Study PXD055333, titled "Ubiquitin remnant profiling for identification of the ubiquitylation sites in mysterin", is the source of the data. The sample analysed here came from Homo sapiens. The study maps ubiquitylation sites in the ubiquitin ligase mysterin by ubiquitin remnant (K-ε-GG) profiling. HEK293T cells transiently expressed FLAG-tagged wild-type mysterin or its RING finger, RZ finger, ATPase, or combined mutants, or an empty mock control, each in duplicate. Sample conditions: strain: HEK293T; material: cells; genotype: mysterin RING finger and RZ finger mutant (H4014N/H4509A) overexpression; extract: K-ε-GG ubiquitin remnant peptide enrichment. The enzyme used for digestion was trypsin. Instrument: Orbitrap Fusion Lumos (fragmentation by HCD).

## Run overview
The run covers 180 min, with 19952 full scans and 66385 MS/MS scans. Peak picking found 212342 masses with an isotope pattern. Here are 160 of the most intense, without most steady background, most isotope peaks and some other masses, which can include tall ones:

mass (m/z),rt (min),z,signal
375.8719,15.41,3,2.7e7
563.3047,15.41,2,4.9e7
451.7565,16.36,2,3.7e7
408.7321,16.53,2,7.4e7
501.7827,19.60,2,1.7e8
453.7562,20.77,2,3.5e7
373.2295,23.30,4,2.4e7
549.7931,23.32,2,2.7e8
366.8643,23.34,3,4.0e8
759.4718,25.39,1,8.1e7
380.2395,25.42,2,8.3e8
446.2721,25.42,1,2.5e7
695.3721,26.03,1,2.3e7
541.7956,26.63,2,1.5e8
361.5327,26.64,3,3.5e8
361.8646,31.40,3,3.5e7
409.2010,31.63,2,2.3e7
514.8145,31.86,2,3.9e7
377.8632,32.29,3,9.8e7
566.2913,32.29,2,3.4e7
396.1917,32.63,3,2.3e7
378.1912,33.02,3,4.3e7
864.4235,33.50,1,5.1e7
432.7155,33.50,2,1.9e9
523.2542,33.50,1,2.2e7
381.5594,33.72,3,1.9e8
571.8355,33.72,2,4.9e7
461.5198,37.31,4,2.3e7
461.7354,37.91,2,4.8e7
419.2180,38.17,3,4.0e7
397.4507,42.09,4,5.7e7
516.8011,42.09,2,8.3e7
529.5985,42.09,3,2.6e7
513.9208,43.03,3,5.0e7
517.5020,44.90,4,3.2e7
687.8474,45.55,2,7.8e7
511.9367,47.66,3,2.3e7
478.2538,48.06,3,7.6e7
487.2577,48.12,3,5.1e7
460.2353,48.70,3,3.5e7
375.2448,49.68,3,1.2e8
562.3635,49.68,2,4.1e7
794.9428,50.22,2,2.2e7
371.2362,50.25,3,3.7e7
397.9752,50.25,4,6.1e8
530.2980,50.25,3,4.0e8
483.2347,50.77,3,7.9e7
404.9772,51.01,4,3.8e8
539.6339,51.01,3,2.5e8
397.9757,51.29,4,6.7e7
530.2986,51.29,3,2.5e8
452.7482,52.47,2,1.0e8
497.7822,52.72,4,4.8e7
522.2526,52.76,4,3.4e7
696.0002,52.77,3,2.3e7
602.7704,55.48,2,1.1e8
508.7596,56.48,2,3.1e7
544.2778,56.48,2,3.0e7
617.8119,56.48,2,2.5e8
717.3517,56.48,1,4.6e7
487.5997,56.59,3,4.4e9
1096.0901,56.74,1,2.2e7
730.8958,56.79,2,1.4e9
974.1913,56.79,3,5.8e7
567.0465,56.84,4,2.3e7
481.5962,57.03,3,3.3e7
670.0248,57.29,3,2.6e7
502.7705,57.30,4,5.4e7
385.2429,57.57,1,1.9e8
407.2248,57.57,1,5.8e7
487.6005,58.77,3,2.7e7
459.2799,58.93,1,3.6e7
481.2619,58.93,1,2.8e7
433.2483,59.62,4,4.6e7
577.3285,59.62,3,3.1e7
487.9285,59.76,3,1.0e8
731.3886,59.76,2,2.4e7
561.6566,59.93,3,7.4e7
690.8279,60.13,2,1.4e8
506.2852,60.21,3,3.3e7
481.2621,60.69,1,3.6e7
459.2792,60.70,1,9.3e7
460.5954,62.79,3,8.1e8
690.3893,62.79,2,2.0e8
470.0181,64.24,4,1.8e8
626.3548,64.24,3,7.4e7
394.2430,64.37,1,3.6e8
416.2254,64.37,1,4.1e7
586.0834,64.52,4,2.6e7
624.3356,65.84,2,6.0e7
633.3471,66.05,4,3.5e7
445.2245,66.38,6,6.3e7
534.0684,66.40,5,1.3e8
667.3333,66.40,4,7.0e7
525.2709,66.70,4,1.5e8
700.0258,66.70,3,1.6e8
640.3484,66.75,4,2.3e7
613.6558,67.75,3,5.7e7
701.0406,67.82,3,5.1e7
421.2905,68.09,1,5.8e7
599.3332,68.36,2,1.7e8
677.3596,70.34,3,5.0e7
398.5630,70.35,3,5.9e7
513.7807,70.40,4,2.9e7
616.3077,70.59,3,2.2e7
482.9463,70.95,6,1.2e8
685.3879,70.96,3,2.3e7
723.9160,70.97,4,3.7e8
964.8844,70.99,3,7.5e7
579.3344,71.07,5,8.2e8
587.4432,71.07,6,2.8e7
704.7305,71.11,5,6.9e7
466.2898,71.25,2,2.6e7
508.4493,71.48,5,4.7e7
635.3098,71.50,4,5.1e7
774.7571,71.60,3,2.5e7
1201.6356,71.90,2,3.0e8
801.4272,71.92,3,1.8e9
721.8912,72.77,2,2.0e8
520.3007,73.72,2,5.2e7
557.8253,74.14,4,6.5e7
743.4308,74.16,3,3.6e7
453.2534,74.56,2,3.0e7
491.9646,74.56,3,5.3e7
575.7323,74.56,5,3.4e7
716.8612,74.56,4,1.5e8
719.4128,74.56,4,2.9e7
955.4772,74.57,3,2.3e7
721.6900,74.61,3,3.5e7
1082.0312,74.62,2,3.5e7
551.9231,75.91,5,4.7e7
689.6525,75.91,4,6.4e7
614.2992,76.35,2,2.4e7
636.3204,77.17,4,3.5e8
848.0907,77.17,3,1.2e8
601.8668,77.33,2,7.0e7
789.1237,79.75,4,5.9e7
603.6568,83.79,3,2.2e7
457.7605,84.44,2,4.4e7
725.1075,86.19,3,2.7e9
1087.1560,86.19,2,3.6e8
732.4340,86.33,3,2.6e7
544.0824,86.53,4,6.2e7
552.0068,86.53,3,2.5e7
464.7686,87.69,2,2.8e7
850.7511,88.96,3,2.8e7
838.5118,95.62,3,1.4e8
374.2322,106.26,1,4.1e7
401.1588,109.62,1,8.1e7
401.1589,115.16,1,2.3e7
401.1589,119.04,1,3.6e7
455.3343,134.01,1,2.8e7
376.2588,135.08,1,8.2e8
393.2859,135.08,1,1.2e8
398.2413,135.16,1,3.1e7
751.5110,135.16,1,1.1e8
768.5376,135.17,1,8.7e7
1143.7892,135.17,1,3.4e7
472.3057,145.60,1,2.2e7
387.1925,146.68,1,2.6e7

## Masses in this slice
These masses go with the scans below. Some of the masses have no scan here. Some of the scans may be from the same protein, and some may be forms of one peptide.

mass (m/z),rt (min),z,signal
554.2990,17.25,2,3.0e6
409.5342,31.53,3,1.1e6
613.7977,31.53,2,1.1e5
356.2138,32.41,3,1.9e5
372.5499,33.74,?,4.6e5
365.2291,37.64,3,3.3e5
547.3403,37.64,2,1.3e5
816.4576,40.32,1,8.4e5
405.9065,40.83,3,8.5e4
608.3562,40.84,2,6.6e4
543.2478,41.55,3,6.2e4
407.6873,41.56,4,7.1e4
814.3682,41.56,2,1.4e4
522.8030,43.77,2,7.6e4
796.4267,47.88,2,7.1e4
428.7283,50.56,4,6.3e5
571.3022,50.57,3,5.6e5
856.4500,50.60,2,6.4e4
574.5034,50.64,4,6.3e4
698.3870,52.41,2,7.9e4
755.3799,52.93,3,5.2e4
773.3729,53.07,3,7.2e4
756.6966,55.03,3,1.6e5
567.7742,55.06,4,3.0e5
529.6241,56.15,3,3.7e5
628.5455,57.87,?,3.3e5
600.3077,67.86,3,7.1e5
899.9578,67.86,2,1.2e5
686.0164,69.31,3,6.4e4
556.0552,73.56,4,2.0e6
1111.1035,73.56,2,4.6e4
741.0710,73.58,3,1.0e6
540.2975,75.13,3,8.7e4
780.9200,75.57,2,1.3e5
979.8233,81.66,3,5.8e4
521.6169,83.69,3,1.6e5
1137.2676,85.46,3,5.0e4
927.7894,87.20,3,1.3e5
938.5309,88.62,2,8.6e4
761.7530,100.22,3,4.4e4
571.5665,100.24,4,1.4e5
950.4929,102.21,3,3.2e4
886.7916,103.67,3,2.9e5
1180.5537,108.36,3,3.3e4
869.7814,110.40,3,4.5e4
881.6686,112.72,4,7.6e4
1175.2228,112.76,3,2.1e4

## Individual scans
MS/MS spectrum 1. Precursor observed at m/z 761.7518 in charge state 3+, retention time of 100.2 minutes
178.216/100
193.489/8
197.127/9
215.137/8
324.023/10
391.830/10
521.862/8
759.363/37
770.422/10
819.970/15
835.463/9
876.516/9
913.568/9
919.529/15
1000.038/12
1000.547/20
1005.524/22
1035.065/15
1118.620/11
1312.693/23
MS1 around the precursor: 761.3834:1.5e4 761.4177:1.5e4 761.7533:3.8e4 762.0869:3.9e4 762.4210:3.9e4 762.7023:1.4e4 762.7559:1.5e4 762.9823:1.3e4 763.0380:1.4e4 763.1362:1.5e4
Peaks accounted for: 1312.693: y11, 1005.524: y8, 919.529: y16^2, 1035.065: y18^2, 1118.620: y9, 197.127: b2-H2O, 835.463: b15-H2O^2, 215.137: b2
Candidates:
  LTAC[Carbamidomethyl]SLVLLGHIFYVLGNHR | 0.90

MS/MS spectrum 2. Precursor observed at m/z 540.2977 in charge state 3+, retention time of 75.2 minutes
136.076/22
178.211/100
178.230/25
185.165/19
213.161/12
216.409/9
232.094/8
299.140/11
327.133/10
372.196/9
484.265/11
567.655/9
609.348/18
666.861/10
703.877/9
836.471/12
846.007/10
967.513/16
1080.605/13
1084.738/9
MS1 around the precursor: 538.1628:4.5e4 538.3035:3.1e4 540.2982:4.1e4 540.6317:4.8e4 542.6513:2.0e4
Peaks accounted for: 136.076: imm. Y, 185.165: a2, 609.348: y5, 967.513: y8, 1080.605: y9, 213.161: b2, 836.471: y7, 484.265: y8^2, 703.877: y11^2
Candidates:
  IVYYLMNIHVTPR | 0.90

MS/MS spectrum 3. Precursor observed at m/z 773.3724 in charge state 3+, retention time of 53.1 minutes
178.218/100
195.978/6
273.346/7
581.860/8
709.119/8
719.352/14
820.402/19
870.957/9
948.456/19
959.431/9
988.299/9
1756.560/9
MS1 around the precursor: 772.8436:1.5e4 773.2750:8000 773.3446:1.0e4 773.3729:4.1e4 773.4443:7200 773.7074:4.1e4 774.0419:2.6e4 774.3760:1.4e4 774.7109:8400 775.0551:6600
Peaks accounted for: 820.402: y7, 948.456: y8, 719.352: y6, 959.431: b8
Candidates:
  NSSDAK[GG]LEPTNVQTVTC[Carbamidomethyl]SPR | 0.60

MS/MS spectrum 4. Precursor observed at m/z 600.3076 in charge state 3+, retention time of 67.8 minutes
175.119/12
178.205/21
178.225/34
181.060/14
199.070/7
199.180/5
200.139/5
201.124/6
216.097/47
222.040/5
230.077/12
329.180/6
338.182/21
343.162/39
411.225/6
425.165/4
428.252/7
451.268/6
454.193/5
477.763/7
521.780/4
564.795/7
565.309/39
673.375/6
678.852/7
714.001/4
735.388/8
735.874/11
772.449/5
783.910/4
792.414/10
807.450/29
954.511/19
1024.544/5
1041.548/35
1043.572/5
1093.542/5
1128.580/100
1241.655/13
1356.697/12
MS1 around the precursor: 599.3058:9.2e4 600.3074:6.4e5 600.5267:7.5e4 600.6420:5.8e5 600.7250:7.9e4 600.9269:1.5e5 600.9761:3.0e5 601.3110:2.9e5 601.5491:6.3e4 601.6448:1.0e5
Peaks accounted for: 1128.580: y8, 216.097: b2, 565.309: y4, 343.162: LND internal, 1041.548: y7, 807.450: y5, 338.182: y2, 954.511: y6, 1241.655: y9, 230.077: ND internal, 175.119: y1, 1356.697: y10, 735.874: y11^2, 792.414: y12^2, 564.795: y8^2, 477.763: y6^2, 199.070: b2-NH3, 678.852: y10^2, 201.124: IS internal, 329.180: b3, 451.268: y3, 783.910: y12-NH3^2
Candidates:
  SQLNDISSFK[GG]NIYR | 0.99

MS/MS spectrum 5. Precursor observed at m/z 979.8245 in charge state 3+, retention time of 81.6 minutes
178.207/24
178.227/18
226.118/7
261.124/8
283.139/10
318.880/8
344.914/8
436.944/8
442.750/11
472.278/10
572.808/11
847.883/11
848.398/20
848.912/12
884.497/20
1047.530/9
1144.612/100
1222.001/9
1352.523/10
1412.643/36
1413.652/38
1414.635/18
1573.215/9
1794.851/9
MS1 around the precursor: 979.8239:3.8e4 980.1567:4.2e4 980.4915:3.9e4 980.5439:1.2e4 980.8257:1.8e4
Peaks accounted for: 1144.612: y9, 1413.652: b12+i, 1412.643: b12, 884.497: y7, 442.750: y7^2, 847.883: b15^2, 572.808: y9^2, 283.139: PQG internal, 1047.530: b9, 261.124: PY internal, 226.118: PQ internal
Candidates:
  RGPFELEAFYSDPQGVPYPEAK[GG]IGR | 0.60

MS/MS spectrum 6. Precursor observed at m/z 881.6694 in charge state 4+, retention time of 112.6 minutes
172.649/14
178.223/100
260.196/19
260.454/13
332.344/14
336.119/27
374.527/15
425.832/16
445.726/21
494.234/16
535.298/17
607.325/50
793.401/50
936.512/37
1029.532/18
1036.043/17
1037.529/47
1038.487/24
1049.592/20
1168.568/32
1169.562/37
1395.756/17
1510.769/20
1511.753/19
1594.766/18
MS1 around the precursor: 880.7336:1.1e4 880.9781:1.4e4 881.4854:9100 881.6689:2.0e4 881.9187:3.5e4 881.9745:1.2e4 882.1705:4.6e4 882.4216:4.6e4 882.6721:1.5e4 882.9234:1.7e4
Peaks accounted for: 793.401: b6, 607.325: b5, 1037.529: b8, 1169.562: y18-H2O^2, 936.512: y7, 1168.568: b9, 336.119: YGD internal, 445.726: b7^2, 1049.592: y8, 260.196: y2, 494.234: b4
Candidates:
  DLQHIWPFMYGDYIAYDC[Carbamidomethyl]WLGK[GG]VYDLK | 0.90

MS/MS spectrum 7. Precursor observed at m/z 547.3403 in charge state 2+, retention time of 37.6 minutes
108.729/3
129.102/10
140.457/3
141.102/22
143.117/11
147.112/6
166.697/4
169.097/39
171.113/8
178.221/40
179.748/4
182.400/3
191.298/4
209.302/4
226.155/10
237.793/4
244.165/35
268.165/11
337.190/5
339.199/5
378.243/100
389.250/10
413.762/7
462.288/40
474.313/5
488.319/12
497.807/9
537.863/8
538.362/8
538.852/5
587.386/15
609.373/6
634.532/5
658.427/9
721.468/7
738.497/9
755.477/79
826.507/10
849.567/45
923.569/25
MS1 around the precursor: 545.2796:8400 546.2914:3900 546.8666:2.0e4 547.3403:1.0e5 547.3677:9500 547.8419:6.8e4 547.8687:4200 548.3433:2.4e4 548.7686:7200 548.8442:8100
Peaks accounted for: 378.243: y6^2, 755.477: y6, 462.288: y8^2, 169.097: AP internal, 923.569: y8, 141.102: AP-CO internal, 587.386: y4, 488.319: y3, 268.165: b3, 143.117: a2, 129.102: y1-H2O, 826.507: y7, 389.250: y2, 658.427: y5, 497.807: y9^2, 171.113: b2, 413.762: y7^2, 147.112: y1, 609.373: PAVVK[GG] internal, 339.199: b4
Candidates:
  VAPAPAVVK[GG]K | 0.98

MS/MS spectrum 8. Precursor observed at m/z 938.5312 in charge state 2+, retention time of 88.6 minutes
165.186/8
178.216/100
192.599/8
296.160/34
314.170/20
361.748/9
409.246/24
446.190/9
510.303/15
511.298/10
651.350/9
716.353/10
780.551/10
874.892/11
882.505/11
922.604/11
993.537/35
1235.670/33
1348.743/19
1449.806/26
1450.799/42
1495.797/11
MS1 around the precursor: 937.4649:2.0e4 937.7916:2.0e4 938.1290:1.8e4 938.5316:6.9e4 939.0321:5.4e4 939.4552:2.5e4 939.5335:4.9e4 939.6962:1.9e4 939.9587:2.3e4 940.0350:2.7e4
Peaks accounted for: 1450.799: y11+i, 993.537: y8, 296.160: b3-H2O, 1235.670: y9, 1449.806: y11, 409.246: b4-H2O, 314.170: b3, 1348.743: y10, 651.350: y5
Candidates:
  [Acetyl]-AVTITLK[GG]TLQQQTFK | 0.90

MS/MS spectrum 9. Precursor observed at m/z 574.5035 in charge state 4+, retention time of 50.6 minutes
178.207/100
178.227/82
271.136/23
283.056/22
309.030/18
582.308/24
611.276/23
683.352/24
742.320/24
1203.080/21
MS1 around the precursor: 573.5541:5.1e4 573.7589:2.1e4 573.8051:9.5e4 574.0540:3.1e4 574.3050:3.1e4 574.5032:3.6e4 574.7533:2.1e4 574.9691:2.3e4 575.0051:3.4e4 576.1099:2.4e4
Peaks accounted for: 582.308: y4, 683.352: y5, 611.276: b9-H2O^2
Candidates:
  HAHK[GG]FC[Carbamidomethyl]NTEDEETMYLR | 0.60

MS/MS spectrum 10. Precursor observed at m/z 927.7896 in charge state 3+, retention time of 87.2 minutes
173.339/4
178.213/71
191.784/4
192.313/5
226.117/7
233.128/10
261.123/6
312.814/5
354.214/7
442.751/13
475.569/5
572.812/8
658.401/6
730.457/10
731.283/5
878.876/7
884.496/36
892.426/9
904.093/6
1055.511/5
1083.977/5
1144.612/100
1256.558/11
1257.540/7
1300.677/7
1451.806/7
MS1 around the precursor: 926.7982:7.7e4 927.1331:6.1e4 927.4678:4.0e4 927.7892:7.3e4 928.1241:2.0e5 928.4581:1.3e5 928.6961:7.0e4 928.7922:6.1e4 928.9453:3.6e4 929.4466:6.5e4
Peaks accounted for: 1144.612: y9, 884.496: y7, 442.751: y7^2, 1256.558: b11, 233.128: PY-CO internal, 572.812: y9^2, 226.117: PQ internal, 261.123: PY internal, 658.401: y5
Candidates:
  GPFELEAFYSDPQGVPYPEAK[GG]IGR | 0.60

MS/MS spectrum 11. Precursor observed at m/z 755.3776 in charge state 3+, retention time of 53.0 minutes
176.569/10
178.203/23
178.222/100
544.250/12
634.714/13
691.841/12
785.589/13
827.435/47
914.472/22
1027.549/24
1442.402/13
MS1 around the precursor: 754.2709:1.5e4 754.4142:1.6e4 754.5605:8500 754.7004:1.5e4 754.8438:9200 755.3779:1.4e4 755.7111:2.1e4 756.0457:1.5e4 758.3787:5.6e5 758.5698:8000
Peaks accounted for: 827.435: y6, 1027.549: y8, 914.472: y7
Candidates:
  YQAQSSTEQTLLSPSEK[GG]PR | 0.60

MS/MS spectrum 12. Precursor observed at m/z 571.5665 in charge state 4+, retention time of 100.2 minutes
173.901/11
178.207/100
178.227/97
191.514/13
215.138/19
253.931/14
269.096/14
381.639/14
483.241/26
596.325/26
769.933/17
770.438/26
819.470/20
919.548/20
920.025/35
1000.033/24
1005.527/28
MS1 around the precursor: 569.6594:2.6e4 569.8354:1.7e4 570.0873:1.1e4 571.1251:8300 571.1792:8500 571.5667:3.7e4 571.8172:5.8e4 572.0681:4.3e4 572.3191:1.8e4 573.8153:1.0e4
Peaks accounted for: 1005.527: y8, 483.241: y4, 770.438: y13^2+i, 596.325: y5, 819.470: y14^2, 215.138: b2, 769.933: y13^2
Candidates:
  LTAC[Carbamidomethyl]SLVLLGHIFYVLGNHR | 0.90

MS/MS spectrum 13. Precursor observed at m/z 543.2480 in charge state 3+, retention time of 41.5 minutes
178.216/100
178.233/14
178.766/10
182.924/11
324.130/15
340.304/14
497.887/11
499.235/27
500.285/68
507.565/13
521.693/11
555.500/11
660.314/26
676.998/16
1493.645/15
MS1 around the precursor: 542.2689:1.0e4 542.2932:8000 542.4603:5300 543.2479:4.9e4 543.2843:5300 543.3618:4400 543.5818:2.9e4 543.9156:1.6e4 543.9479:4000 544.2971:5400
Peaks accounted for: 500.285: y4, 660.314: y5, 324.130: b3
Candidates:
  EGHWSK[GG]EC[Carbamidomethyl]PIDR | 0.90

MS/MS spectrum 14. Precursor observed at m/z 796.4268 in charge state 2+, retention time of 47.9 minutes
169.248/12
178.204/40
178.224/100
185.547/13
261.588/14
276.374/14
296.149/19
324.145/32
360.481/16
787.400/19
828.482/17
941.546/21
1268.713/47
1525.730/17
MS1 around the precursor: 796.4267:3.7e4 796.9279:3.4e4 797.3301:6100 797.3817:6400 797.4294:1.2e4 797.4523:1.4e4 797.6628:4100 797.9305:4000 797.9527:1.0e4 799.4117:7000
Peaks accounted for: 1268.713: y12, 324.145: b2, 941.546: y8, 296.149: a2, 828.482: y7
Candidates:
  HWGGNVLGPK[GG]SVAR | 0.60

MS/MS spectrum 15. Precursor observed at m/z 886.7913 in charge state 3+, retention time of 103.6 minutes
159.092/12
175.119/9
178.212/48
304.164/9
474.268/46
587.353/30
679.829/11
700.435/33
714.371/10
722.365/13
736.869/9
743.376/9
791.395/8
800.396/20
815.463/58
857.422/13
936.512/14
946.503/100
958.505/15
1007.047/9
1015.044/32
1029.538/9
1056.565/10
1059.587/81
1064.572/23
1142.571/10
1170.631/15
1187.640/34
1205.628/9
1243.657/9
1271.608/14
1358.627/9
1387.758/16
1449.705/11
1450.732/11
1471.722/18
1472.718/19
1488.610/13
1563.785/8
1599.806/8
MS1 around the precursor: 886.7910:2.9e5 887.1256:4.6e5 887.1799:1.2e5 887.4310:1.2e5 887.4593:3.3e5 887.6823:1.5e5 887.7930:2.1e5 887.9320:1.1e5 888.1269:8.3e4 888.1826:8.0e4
Peaks accounted for: -
Candidates: no reliable match

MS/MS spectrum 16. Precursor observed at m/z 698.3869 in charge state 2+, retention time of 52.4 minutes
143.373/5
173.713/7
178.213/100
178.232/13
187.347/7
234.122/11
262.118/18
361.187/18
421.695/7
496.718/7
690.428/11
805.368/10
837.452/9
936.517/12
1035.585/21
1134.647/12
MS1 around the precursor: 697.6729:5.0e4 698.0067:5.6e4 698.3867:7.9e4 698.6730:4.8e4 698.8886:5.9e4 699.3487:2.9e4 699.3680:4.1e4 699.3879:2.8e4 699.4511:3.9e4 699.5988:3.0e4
Peaks accounted for: 1035.585: y8, 361.187: b3, 262.118: b2, 1134.647: y9, 936.517: y7, 234.122: a2, 837.452: y6
Candidates:
  NFVVVM[Oxidation]VTK[GG]TK | 0.80
  NFVVVM[Oxidation]VTKTK[GG] | 0.15
Too few site-determining ions to place the modification firmly.

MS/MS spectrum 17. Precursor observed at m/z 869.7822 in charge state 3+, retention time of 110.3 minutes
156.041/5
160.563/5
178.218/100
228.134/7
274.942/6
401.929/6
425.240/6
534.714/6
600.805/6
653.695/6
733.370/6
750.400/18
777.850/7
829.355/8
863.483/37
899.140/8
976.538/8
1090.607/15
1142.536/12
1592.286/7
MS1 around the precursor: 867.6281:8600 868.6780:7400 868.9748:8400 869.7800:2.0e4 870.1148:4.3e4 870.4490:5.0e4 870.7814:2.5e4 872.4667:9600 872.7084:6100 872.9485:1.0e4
Peaks accounted for: 863.483: y8, 750.400: y7, 1090.607: y10, 1142.536: b11, 425.240: IPVD internal, 733.370: y7-NH3
Candidates:
  ISIPVDISDSDMMLNIINSSITTK | 0.60

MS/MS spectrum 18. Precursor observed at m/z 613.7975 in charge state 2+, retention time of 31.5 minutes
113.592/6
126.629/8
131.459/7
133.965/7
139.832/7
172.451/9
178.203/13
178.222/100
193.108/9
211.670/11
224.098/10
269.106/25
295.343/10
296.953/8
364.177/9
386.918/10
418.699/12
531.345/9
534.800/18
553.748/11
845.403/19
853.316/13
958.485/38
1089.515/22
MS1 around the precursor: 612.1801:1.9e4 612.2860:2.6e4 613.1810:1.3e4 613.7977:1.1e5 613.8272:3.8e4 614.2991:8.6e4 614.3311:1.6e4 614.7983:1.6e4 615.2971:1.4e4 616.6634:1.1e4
Peaks accounted for: 958.485: y7, 269.106: b2, 1089.515: y8, 845.403: y6, 364.177: b3-H2O
Candidates:
  HMLGK[GG]C[Carbamidomethyl]PNR | 0.90

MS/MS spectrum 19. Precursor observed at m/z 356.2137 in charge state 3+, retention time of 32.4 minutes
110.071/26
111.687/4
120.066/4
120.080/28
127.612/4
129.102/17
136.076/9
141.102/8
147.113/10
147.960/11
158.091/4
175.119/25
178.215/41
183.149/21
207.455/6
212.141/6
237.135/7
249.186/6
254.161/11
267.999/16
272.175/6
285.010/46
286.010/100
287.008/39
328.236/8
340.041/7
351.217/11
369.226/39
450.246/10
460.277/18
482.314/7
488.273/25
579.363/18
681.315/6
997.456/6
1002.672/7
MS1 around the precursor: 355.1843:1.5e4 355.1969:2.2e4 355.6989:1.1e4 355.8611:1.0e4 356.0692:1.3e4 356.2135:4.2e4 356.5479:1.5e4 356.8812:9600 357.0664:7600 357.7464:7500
Peaks accounted for: 369.226: y3, 110.071: imm. H, 175.119: y1, 488.273: b4, 460.277: a4, 579.363: y5, 351.217: b3, 254.161: b2, 482.314: y4, 237.135: b2-NH3, 272.175: y2, 158.091: y1-NH3
Candidates:
  RPPHPLPPR | 0.99

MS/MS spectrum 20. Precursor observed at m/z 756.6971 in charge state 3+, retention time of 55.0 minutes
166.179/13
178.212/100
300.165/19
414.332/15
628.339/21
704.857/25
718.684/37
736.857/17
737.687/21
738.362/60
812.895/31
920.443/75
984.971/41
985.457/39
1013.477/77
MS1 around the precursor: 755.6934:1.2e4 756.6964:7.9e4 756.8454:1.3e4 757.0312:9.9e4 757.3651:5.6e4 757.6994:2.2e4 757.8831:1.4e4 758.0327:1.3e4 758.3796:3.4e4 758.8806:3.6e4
Peaks accounted for: 1013.477: y17^2, 920.443: y15^2, 984.971: y16^2, 812.895: y13^2, 704.857: y11^2, 300.165: b2, 736.857: b12^2
Candidates:
  K[GG]GESQTDIEITREEDFTR | 0.90

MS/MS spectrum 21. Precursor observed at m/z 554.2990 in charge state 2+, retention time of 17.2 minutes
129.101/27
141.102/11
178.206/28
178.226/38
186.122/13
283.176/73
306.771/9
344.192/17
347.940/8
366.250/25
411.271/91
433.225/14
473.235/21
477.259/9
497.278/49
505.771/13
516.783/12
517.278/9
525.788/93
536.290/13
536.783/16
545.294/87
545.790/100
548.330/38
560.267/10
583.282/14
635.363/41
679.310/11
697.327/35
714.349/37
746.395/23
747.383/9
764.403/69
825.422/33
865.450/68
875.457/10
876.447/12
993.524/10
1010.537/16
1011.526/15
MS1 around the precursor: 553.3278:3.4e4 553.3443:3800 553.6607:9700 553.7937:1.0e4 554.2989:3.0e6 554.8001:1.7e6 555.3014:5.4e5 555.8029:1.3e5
Peaks accounted for: 545.790: parent-NH3^2, 411.271: b4, 545.294: parent-H2O^2, 283.176: b3, 635.363: b6, 548.330: b5, 697.327: y5, 825.422: y6, 473.235: y3, 186.122: GK internal, 679.310: y5-H2O, 560.267: y4
Candidates:
  KPGKHSDK[GG]P | 0.55
  PKGKHSDK[GG]P | 0.20
  K[GG]PGKHSDKP | 0.10

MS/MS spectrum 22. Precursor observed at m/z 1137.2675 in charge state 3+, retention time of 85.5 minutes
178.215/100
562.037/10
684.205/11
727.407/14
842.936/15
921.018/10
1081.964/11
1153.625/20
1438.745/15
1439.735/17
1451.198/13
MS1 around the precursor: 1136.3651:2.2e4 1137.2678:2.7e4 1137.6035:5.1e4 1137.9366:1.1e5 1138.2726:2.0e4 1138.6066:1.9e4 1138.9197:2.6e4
Peaks accounted for: 1153.625: y10, 1438.745: y13, 727.407: y6
Candidates:
  ILESLK[GG]NMTVEQLLTGSPTSPTVEPEKPTR | 0.60

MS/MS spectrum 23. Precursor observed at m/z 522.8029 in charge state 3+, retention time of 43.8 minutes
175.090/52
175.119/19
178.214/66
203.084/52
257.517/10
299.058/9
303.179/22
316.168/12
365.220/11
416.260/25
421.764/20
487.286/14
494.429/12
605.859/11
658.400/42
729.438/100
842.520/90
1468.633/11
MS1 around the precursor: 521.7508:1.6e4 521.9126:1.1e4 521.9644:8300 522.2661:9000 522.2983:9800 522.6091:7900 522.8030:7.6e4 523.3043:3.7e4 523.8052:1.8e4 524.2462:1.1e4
Peaks accounted for: -
Candidates: no confident match

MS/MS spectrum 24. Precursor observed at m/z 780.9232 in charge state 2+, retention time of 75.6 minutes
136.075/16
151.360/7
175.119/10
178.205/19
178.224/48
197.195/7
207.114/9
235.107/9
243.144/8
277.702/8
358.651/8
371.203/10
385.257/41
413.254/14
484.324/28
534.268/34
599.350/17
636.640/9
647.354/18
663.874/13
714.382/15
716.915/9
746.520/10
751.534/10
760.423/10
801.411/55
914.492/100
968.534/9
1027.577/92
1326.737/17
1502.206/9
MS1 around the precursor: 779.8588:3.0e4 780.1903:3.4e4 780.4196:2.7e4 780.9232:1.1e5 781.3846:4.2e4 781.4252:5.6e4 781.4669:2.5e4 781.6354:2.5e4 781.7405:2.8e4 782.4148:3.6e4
Peaks accounted for: 914.492: y8, 1027.577: y9, 801.411: y7, 385.257: y3, 534.268: b4, 484.324: y4, 647.354: b5, 1326.737: y11, 599.350: y5, 136.075: imm. Y, 714.382: y6, 413.254: GK[GG]I internal, 663.874: y11^2, 175.119: y1, 371.203: AGK[GG] internal, 207.114: a2, 235.107: b2
Candidates:
  YAGK[GG]ILSDDVPIR | 0.99

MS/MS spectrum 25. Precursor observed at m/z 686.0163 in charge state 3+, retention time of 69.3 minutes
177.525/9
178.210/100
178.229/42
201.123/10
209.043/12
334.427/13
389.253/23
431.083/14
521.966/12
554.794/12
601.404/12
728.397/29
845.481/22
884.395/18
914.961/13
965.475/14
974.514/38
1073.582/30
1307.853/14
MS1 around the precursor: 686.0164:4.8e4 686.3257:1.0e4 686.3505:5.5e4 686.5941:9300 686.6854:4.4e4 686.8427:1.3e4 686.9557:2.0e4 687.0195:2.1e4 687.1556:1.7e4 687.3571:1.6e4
Peaks accounted for: 974.514: y7, 1073.582: y8, 728.397: y11^2, 389.253: y2, 845.481: y6, 884.395: b9, 601.404: y4
Candidates:
  AGTGENAPWVVEDELVK[GG]K | 0.85

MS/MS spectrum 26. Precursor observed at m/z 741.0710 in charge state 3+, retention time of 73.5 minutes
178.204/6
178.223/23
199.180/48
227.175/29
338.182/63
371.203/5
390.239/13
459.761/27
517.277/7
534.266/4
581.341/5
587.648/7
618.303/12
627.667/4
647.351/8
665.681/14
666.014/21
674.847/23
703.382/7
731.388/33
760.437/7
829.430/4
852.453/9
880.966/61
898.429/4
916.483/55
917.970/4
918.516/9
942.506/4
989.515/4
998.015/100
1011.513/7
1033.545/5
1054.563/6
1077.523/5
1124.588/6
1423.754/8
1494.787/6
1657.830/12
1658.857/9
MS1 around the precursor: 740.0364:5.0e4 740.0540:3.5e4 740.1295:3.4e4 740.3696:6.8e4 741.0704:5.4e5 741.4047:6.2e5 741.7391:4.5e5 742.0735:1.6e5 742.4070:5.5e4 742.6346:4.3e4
Peaks accounted for: 998.015: y16^2, 338.182: y2, 880.966: y14^2, 916.483: y15^2, 199.180: a2, 731.388: y12^2, 227.175: b2, 459.761: y7^2, 674.847: y11^2, 666.014: y16^3+i, 665.681: y16^3, 390.239: b3, 618.303: y10^2, 852.453: y13^2, 918.516: y7, 760.437: b6, 517.277: y8^2, 1054.563: y17^2, 371.203: AGK[GG] internal, 1033.545: y8, 989.515: y16-NH3^2, 942.506: b16^2, 534.266: YAGK[GG] internal
Candidates:
  LIYAGK[GG]ILSDDVPIRDYR | 0.99

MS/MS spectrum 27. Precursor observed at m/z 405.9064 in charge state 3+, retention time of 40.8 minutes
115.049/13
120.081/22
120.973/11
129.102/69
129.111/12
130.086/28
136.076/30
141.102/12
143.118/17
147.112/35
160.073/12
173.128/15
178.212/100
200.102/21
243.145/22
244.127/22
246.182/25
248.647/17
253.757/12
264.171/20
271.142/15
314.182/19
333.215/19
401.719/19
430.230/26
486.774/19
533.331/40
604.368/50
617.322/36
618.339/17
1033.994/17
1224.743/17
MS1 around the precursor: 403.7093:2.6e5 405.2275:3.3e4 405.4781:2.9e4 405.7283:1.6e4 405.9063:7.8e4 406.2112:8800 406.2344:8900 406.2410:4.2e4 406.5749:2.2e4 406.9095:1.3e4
Peaks accounted for: 129.102: y1-H2O, 604.368: y6, 533.331: y5, 147.112: y1, 130.086: y1-NH3, 246.182: y2, 200.102: b2, 333.215: y3
Candidates:
  AQK[GG]AVASLSVK | 0.99

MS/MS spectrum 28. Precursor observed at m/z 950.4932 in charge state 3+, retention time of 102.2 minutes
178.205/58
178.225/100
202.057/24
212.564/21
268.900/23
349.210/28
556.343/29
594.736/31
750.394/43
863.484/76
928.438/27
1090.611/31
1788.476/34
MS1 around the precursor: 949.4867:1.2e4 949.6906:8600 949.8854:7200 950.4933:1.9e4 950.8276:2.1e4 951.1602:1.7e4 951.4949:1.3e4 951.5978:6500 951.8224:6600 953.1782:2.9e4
Peaks accounted for: 863.484: y8, 750.394: y7, 1090.611: y10, 556.343: b4, 349.210: y3, 928.438: b16-H2O^2
Candidates:
  K[GG]ISIPVDISDSDMMLNIINSSITTK | 0.60

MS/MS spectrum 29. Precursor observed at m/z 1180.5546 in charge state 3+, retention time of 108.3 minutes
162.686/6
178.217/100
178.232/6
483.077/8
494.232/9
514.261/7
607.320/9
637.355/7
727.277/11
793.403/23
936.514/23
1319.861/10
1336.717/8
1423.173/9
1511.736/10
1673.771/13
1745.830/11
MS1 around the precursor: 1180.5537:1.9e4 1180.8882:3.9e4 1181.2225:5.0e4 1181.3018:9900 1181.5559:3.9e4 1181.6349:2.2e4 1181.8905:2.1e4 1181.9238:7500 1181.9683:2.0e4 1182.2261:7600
Relative to scan 6, the neutral mass is about 15.99 Da heavier. Shared peaks include scan 6's b4, b5, b6 and y7.
Peaks accounted for: 793.403: b6, 936.514: y7, 1673.771: y12, 727.277: PFM[Oxidation]YGD internal, 494.232: b4, 607.320: b5, 637.355: y5
Candidates:
  DLQHIWPFM[Oxidation]YGDYIAYDC[Carbamidomethyl]WLGK[GG]VYDLK | 0.60

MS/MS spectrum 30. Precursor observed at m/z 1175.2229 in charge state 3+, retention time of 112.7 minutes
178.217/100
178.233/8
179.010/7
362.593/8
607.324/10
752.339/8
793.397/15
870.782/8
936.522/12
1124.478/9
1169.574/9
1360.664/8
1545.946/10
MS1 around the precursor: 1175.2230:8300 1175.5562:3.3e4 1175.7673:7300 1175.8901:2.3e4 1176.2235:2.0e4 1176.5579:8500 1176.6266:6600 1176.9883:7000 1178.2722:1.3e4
The same neutral mass as scan 6, in a different charge state and at about the same time. Shared peaks include scan 6's b5, b6 and y7.
Peaks accounted for: 793.397: b6, 936.522: y7, 607.324: b5, 752.339: b12^2
Candidates:
  DLQHIWPFMYGDYIAYDC[Carbamidomethyl]WLGK[GG]VYDLK | 0.55

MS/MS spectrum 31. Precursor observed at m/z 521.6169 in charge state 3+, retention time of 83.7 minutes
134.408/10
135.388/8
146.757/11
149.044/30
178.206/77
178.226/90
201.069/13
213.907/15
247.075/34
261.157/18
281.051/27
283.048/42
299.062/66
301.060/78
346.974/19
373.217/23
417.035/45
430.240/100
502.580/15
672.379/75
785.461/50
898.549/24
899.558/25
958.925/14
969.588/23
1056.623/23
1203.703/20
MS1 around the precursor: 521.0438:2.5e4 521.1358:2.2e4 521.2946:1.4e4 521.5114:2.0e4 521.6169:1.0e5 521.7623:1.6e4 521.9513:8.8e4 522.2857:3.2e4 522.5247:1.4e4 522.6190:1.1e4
Peaks accounted for: 430.240: y4, 672.379: y5, 785.461: y6, 247.075: b2, 899.558: y7+i, 898.549: y7, 1056.623: y9, 969.588: y8, 373.217: y3, 1203.703: y10
Candidates:
  MDLFSALIK[GG]GPTR | 0.99

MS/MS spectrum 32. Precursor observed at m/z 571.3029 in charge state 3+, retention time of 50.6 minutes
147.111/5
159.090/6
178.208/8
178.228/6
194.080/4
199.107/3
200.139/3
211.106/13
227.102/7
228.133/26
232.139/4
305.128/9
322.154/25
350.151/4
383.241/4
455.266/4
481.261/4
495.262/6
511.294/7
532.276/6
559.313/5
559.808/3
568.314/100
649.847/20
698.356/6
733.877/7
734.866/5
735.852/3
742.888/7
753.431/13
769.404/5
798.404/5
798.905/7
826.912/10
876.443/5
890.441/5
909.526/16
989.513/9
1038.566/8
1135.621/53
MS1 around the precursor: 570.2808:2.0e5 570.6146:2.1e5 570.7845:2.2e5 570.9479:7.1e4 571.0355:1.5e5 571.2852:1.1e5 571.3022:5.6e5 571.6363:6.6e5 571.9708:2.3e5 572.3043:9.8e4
Peaks accounted for: 568.314: y9^2, 1135.621: y9, 228.133: b2, 322.154: WY-CO internal, 649.847: y10^2, 909.526: y7, 753.431: y5, 211.106: b2-NH3, 1038.566: y8, 798.905: y12-NH3^2+i, 742.888: y11^2, 227.102: PE internal, 511.294: y4, 159.090: imm. W, 798.404: y12-NH3^2, 147.111: y1, 559.313: y9-H2O^2, 455.266: y7^2, 383.241: y3, 350.151: WY internal, 559.808: y9-NH3^2, 199.107: PE-CO internal, 200.139: a2
Candidates:
  VQWYPEGVK[GG]QHVK | 0.99

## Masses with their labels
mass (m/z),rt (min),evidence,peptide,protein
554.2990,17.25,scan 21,KPGKHSDK[GG]P (uncertain),"BAZ1B, if the peptide is right"
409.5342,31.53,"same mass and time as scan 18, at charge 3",HMLGK[GG]C[Carbamidomethyl]PNR,ZC3HAV1L
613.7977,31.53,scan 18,HMLGK[GG]C[Carbamidomethyl]PNR,ZC3HAV1L
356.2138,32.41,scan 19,RPPHPLPPR,TPR
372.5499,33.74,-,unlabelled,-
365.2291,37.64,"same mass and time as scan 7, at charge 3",VAPAPAVVK[GG]K,RPL7A
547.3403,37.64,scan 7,VAPAPAVVK[GG]K,RPL7A
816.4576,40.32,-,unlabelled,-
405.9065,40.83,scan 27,AQK[GG]AVASLSVK,TPR
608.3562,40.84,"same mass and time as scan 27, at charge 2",AQK[GG]AVASLSVK,TPR
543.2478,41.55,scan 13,EGHWSK[GG]EC[Carbamidomethyl]PIDR,RBM4
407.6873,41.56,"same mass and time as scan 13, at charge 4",EGHWSK[GG]EC[Carbamidomethyl]PIDR,RBM4
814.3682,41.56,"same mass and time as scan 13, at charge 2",EGHWSK[GG]EC[Carbamidomethyl]PIDR,RBM4
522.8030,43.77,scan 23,unlabelled,-
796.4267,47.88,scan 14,HWGGNVLGPK[GG]SVAR (uncertain),"RPL7A, if the peptide is right"
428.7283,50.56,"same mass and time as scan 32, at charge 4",VQWYPEGVK[GG]QHVK,UBE2O
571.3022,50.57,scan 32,VQWYPEGVK[GG]QHVK,UBE2O
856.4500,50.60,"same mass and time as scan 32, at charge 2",VQWYPEGVK[GG]QHVK,UBE2O
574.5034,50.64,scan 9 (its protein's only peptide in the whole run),HAHK[GG]FC[Carbamidomethyl]NTEDEETMYLR (uncertain),"STEEP1, if the peptide is right (rests on one peptide)"
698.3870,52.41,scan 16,NFVVVM[Oxidation]VTK[GG]TK (site uncertain),RAD23A
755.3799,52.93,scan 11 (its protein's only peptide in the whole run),YQAQSSTEQTLLSPSEK[GG]PR (uncertain),"TRIM41, if the peptide is right (rests on one peptide)"
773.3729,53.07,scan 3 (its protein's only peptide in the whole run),NSSDAK[GG]LEPTNVQTVTC[Carbamidomethyl]SPR (uncertain),"CDC6, if the peptide is right (rests on one peptide)"
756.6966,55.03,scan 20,K[GG]GESQTDIEITREEDFTR,CCT3
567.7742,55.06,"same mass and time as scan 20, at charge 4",K[GG]GESQTDIEITREEDFTR,CCT3
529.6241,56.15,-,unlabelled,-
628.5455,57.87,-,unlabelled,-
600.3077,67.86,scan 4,SQLNDISSFK[GG]NIYR,DCUN1D5
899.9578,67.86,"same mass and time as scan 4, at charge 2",SQLNDISSFK[GG]NIYR,DCUN1D5
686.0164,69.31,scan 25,AGTGENAPWVVEDELVK[GG]K,BAZ1B
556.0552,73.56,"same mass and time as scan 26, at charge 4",LIYAGK[GG]ILSDDVPIRDYR,RAD23A
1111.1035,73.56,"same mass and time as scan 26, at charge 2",LIYAGK[GG]ILSDDVPIRDYR,RAD23A
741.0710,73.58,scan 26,LIYAGK[GG]ILSDDVPIRDYR,RAD23A
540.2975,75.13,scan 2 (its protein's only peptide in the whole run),IVYYLMNIHVTPR,PFKFB4 (rests on one peptide)
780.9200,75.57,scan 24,YAGK[GG]ILSDDVPIR,RAD23A
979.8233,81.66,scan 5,RGPFELEAFYSDPQGVPYPEAK[GG]IGR (uncertain),"HSPH1, if the peptide is right"
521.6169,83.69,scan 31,MDLFSALIK[GG]GPTR,UBE2O
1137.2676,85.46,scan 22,ILESLK[GG]NMTVEQLLTGSPTSPTVEPEKPTR (uncertain),"UBE2O, if the peptide is right"
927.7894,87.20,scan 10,GPFELEAFYSDPQGVPYPEAK[GG]IGR (uncertain),"HSPH1, if the peptide is right"
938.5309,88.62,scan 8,[Acetyl]-AVTITLK[GG]TLQQQTFK,RAD23A
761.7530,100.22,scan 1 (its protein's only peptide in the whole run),LTAC[Carbamidomethyl]SLVLLGHIFYVLGNHR,MAU2 (rests on one peptide)
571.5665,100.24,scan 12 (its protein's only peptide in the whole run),LTAC[Carbamidomethyl]SLVLLGHIFYVLGNHR,MAU2 (rests on one peptide)
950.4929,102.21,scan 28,K[GG]ISIPVDISDSDMMLNIINSSITTK (uncertain),"CCT3, if the peptide is right"
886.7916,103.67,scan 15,unlabelled,-
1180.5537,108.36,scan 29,DLQHIWPFM[Oxidation]YGDYIAYDC[Carbamidomethyl]WLGK[GG]VYDLK (uncertain),"UBE2O, if the peptide is right"
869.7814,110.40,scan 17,ISIPVDISDSDMMLNIINSSITTK (uncertain),"CCT3, if the peptide is right"
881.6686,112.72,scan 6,DLQHIWPFMYGDYIAYDC[Carbamidomethyl]WLGK[GG]VYDLK,UBE2O
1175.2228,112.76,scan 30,DLQHIWPFMYGDYIAYDC[Carbamidomethyl]WLGK[GG]VYDLK (uncertain),"UBE2O, if the peptide is right"

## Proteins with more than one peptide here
- Scans 6, 31 and 32: 3 peptides of (E3-independent) E2 ubiquitin-conjugating enzyme (UBE2O, Q9C0C9). These scans cover residues 124-136, 191-217 and 982-994 of its 1292 residues. Scans 22, 29 and 30 may belong here too.
- Scans 8, 16, 24 and 26: 4 peptides of UV excision repair protein RAD23 homolog A (RAD23A, P54725). These scans cover residues 2-16, 48-65 and 70-80 of its 363 residues.
- Scans 19 and 27: 2 peptides of Nucleoprotein TPR (TPR, P12270). These scans cover residues 447-457 and 2076-2084 of its 2363 residues.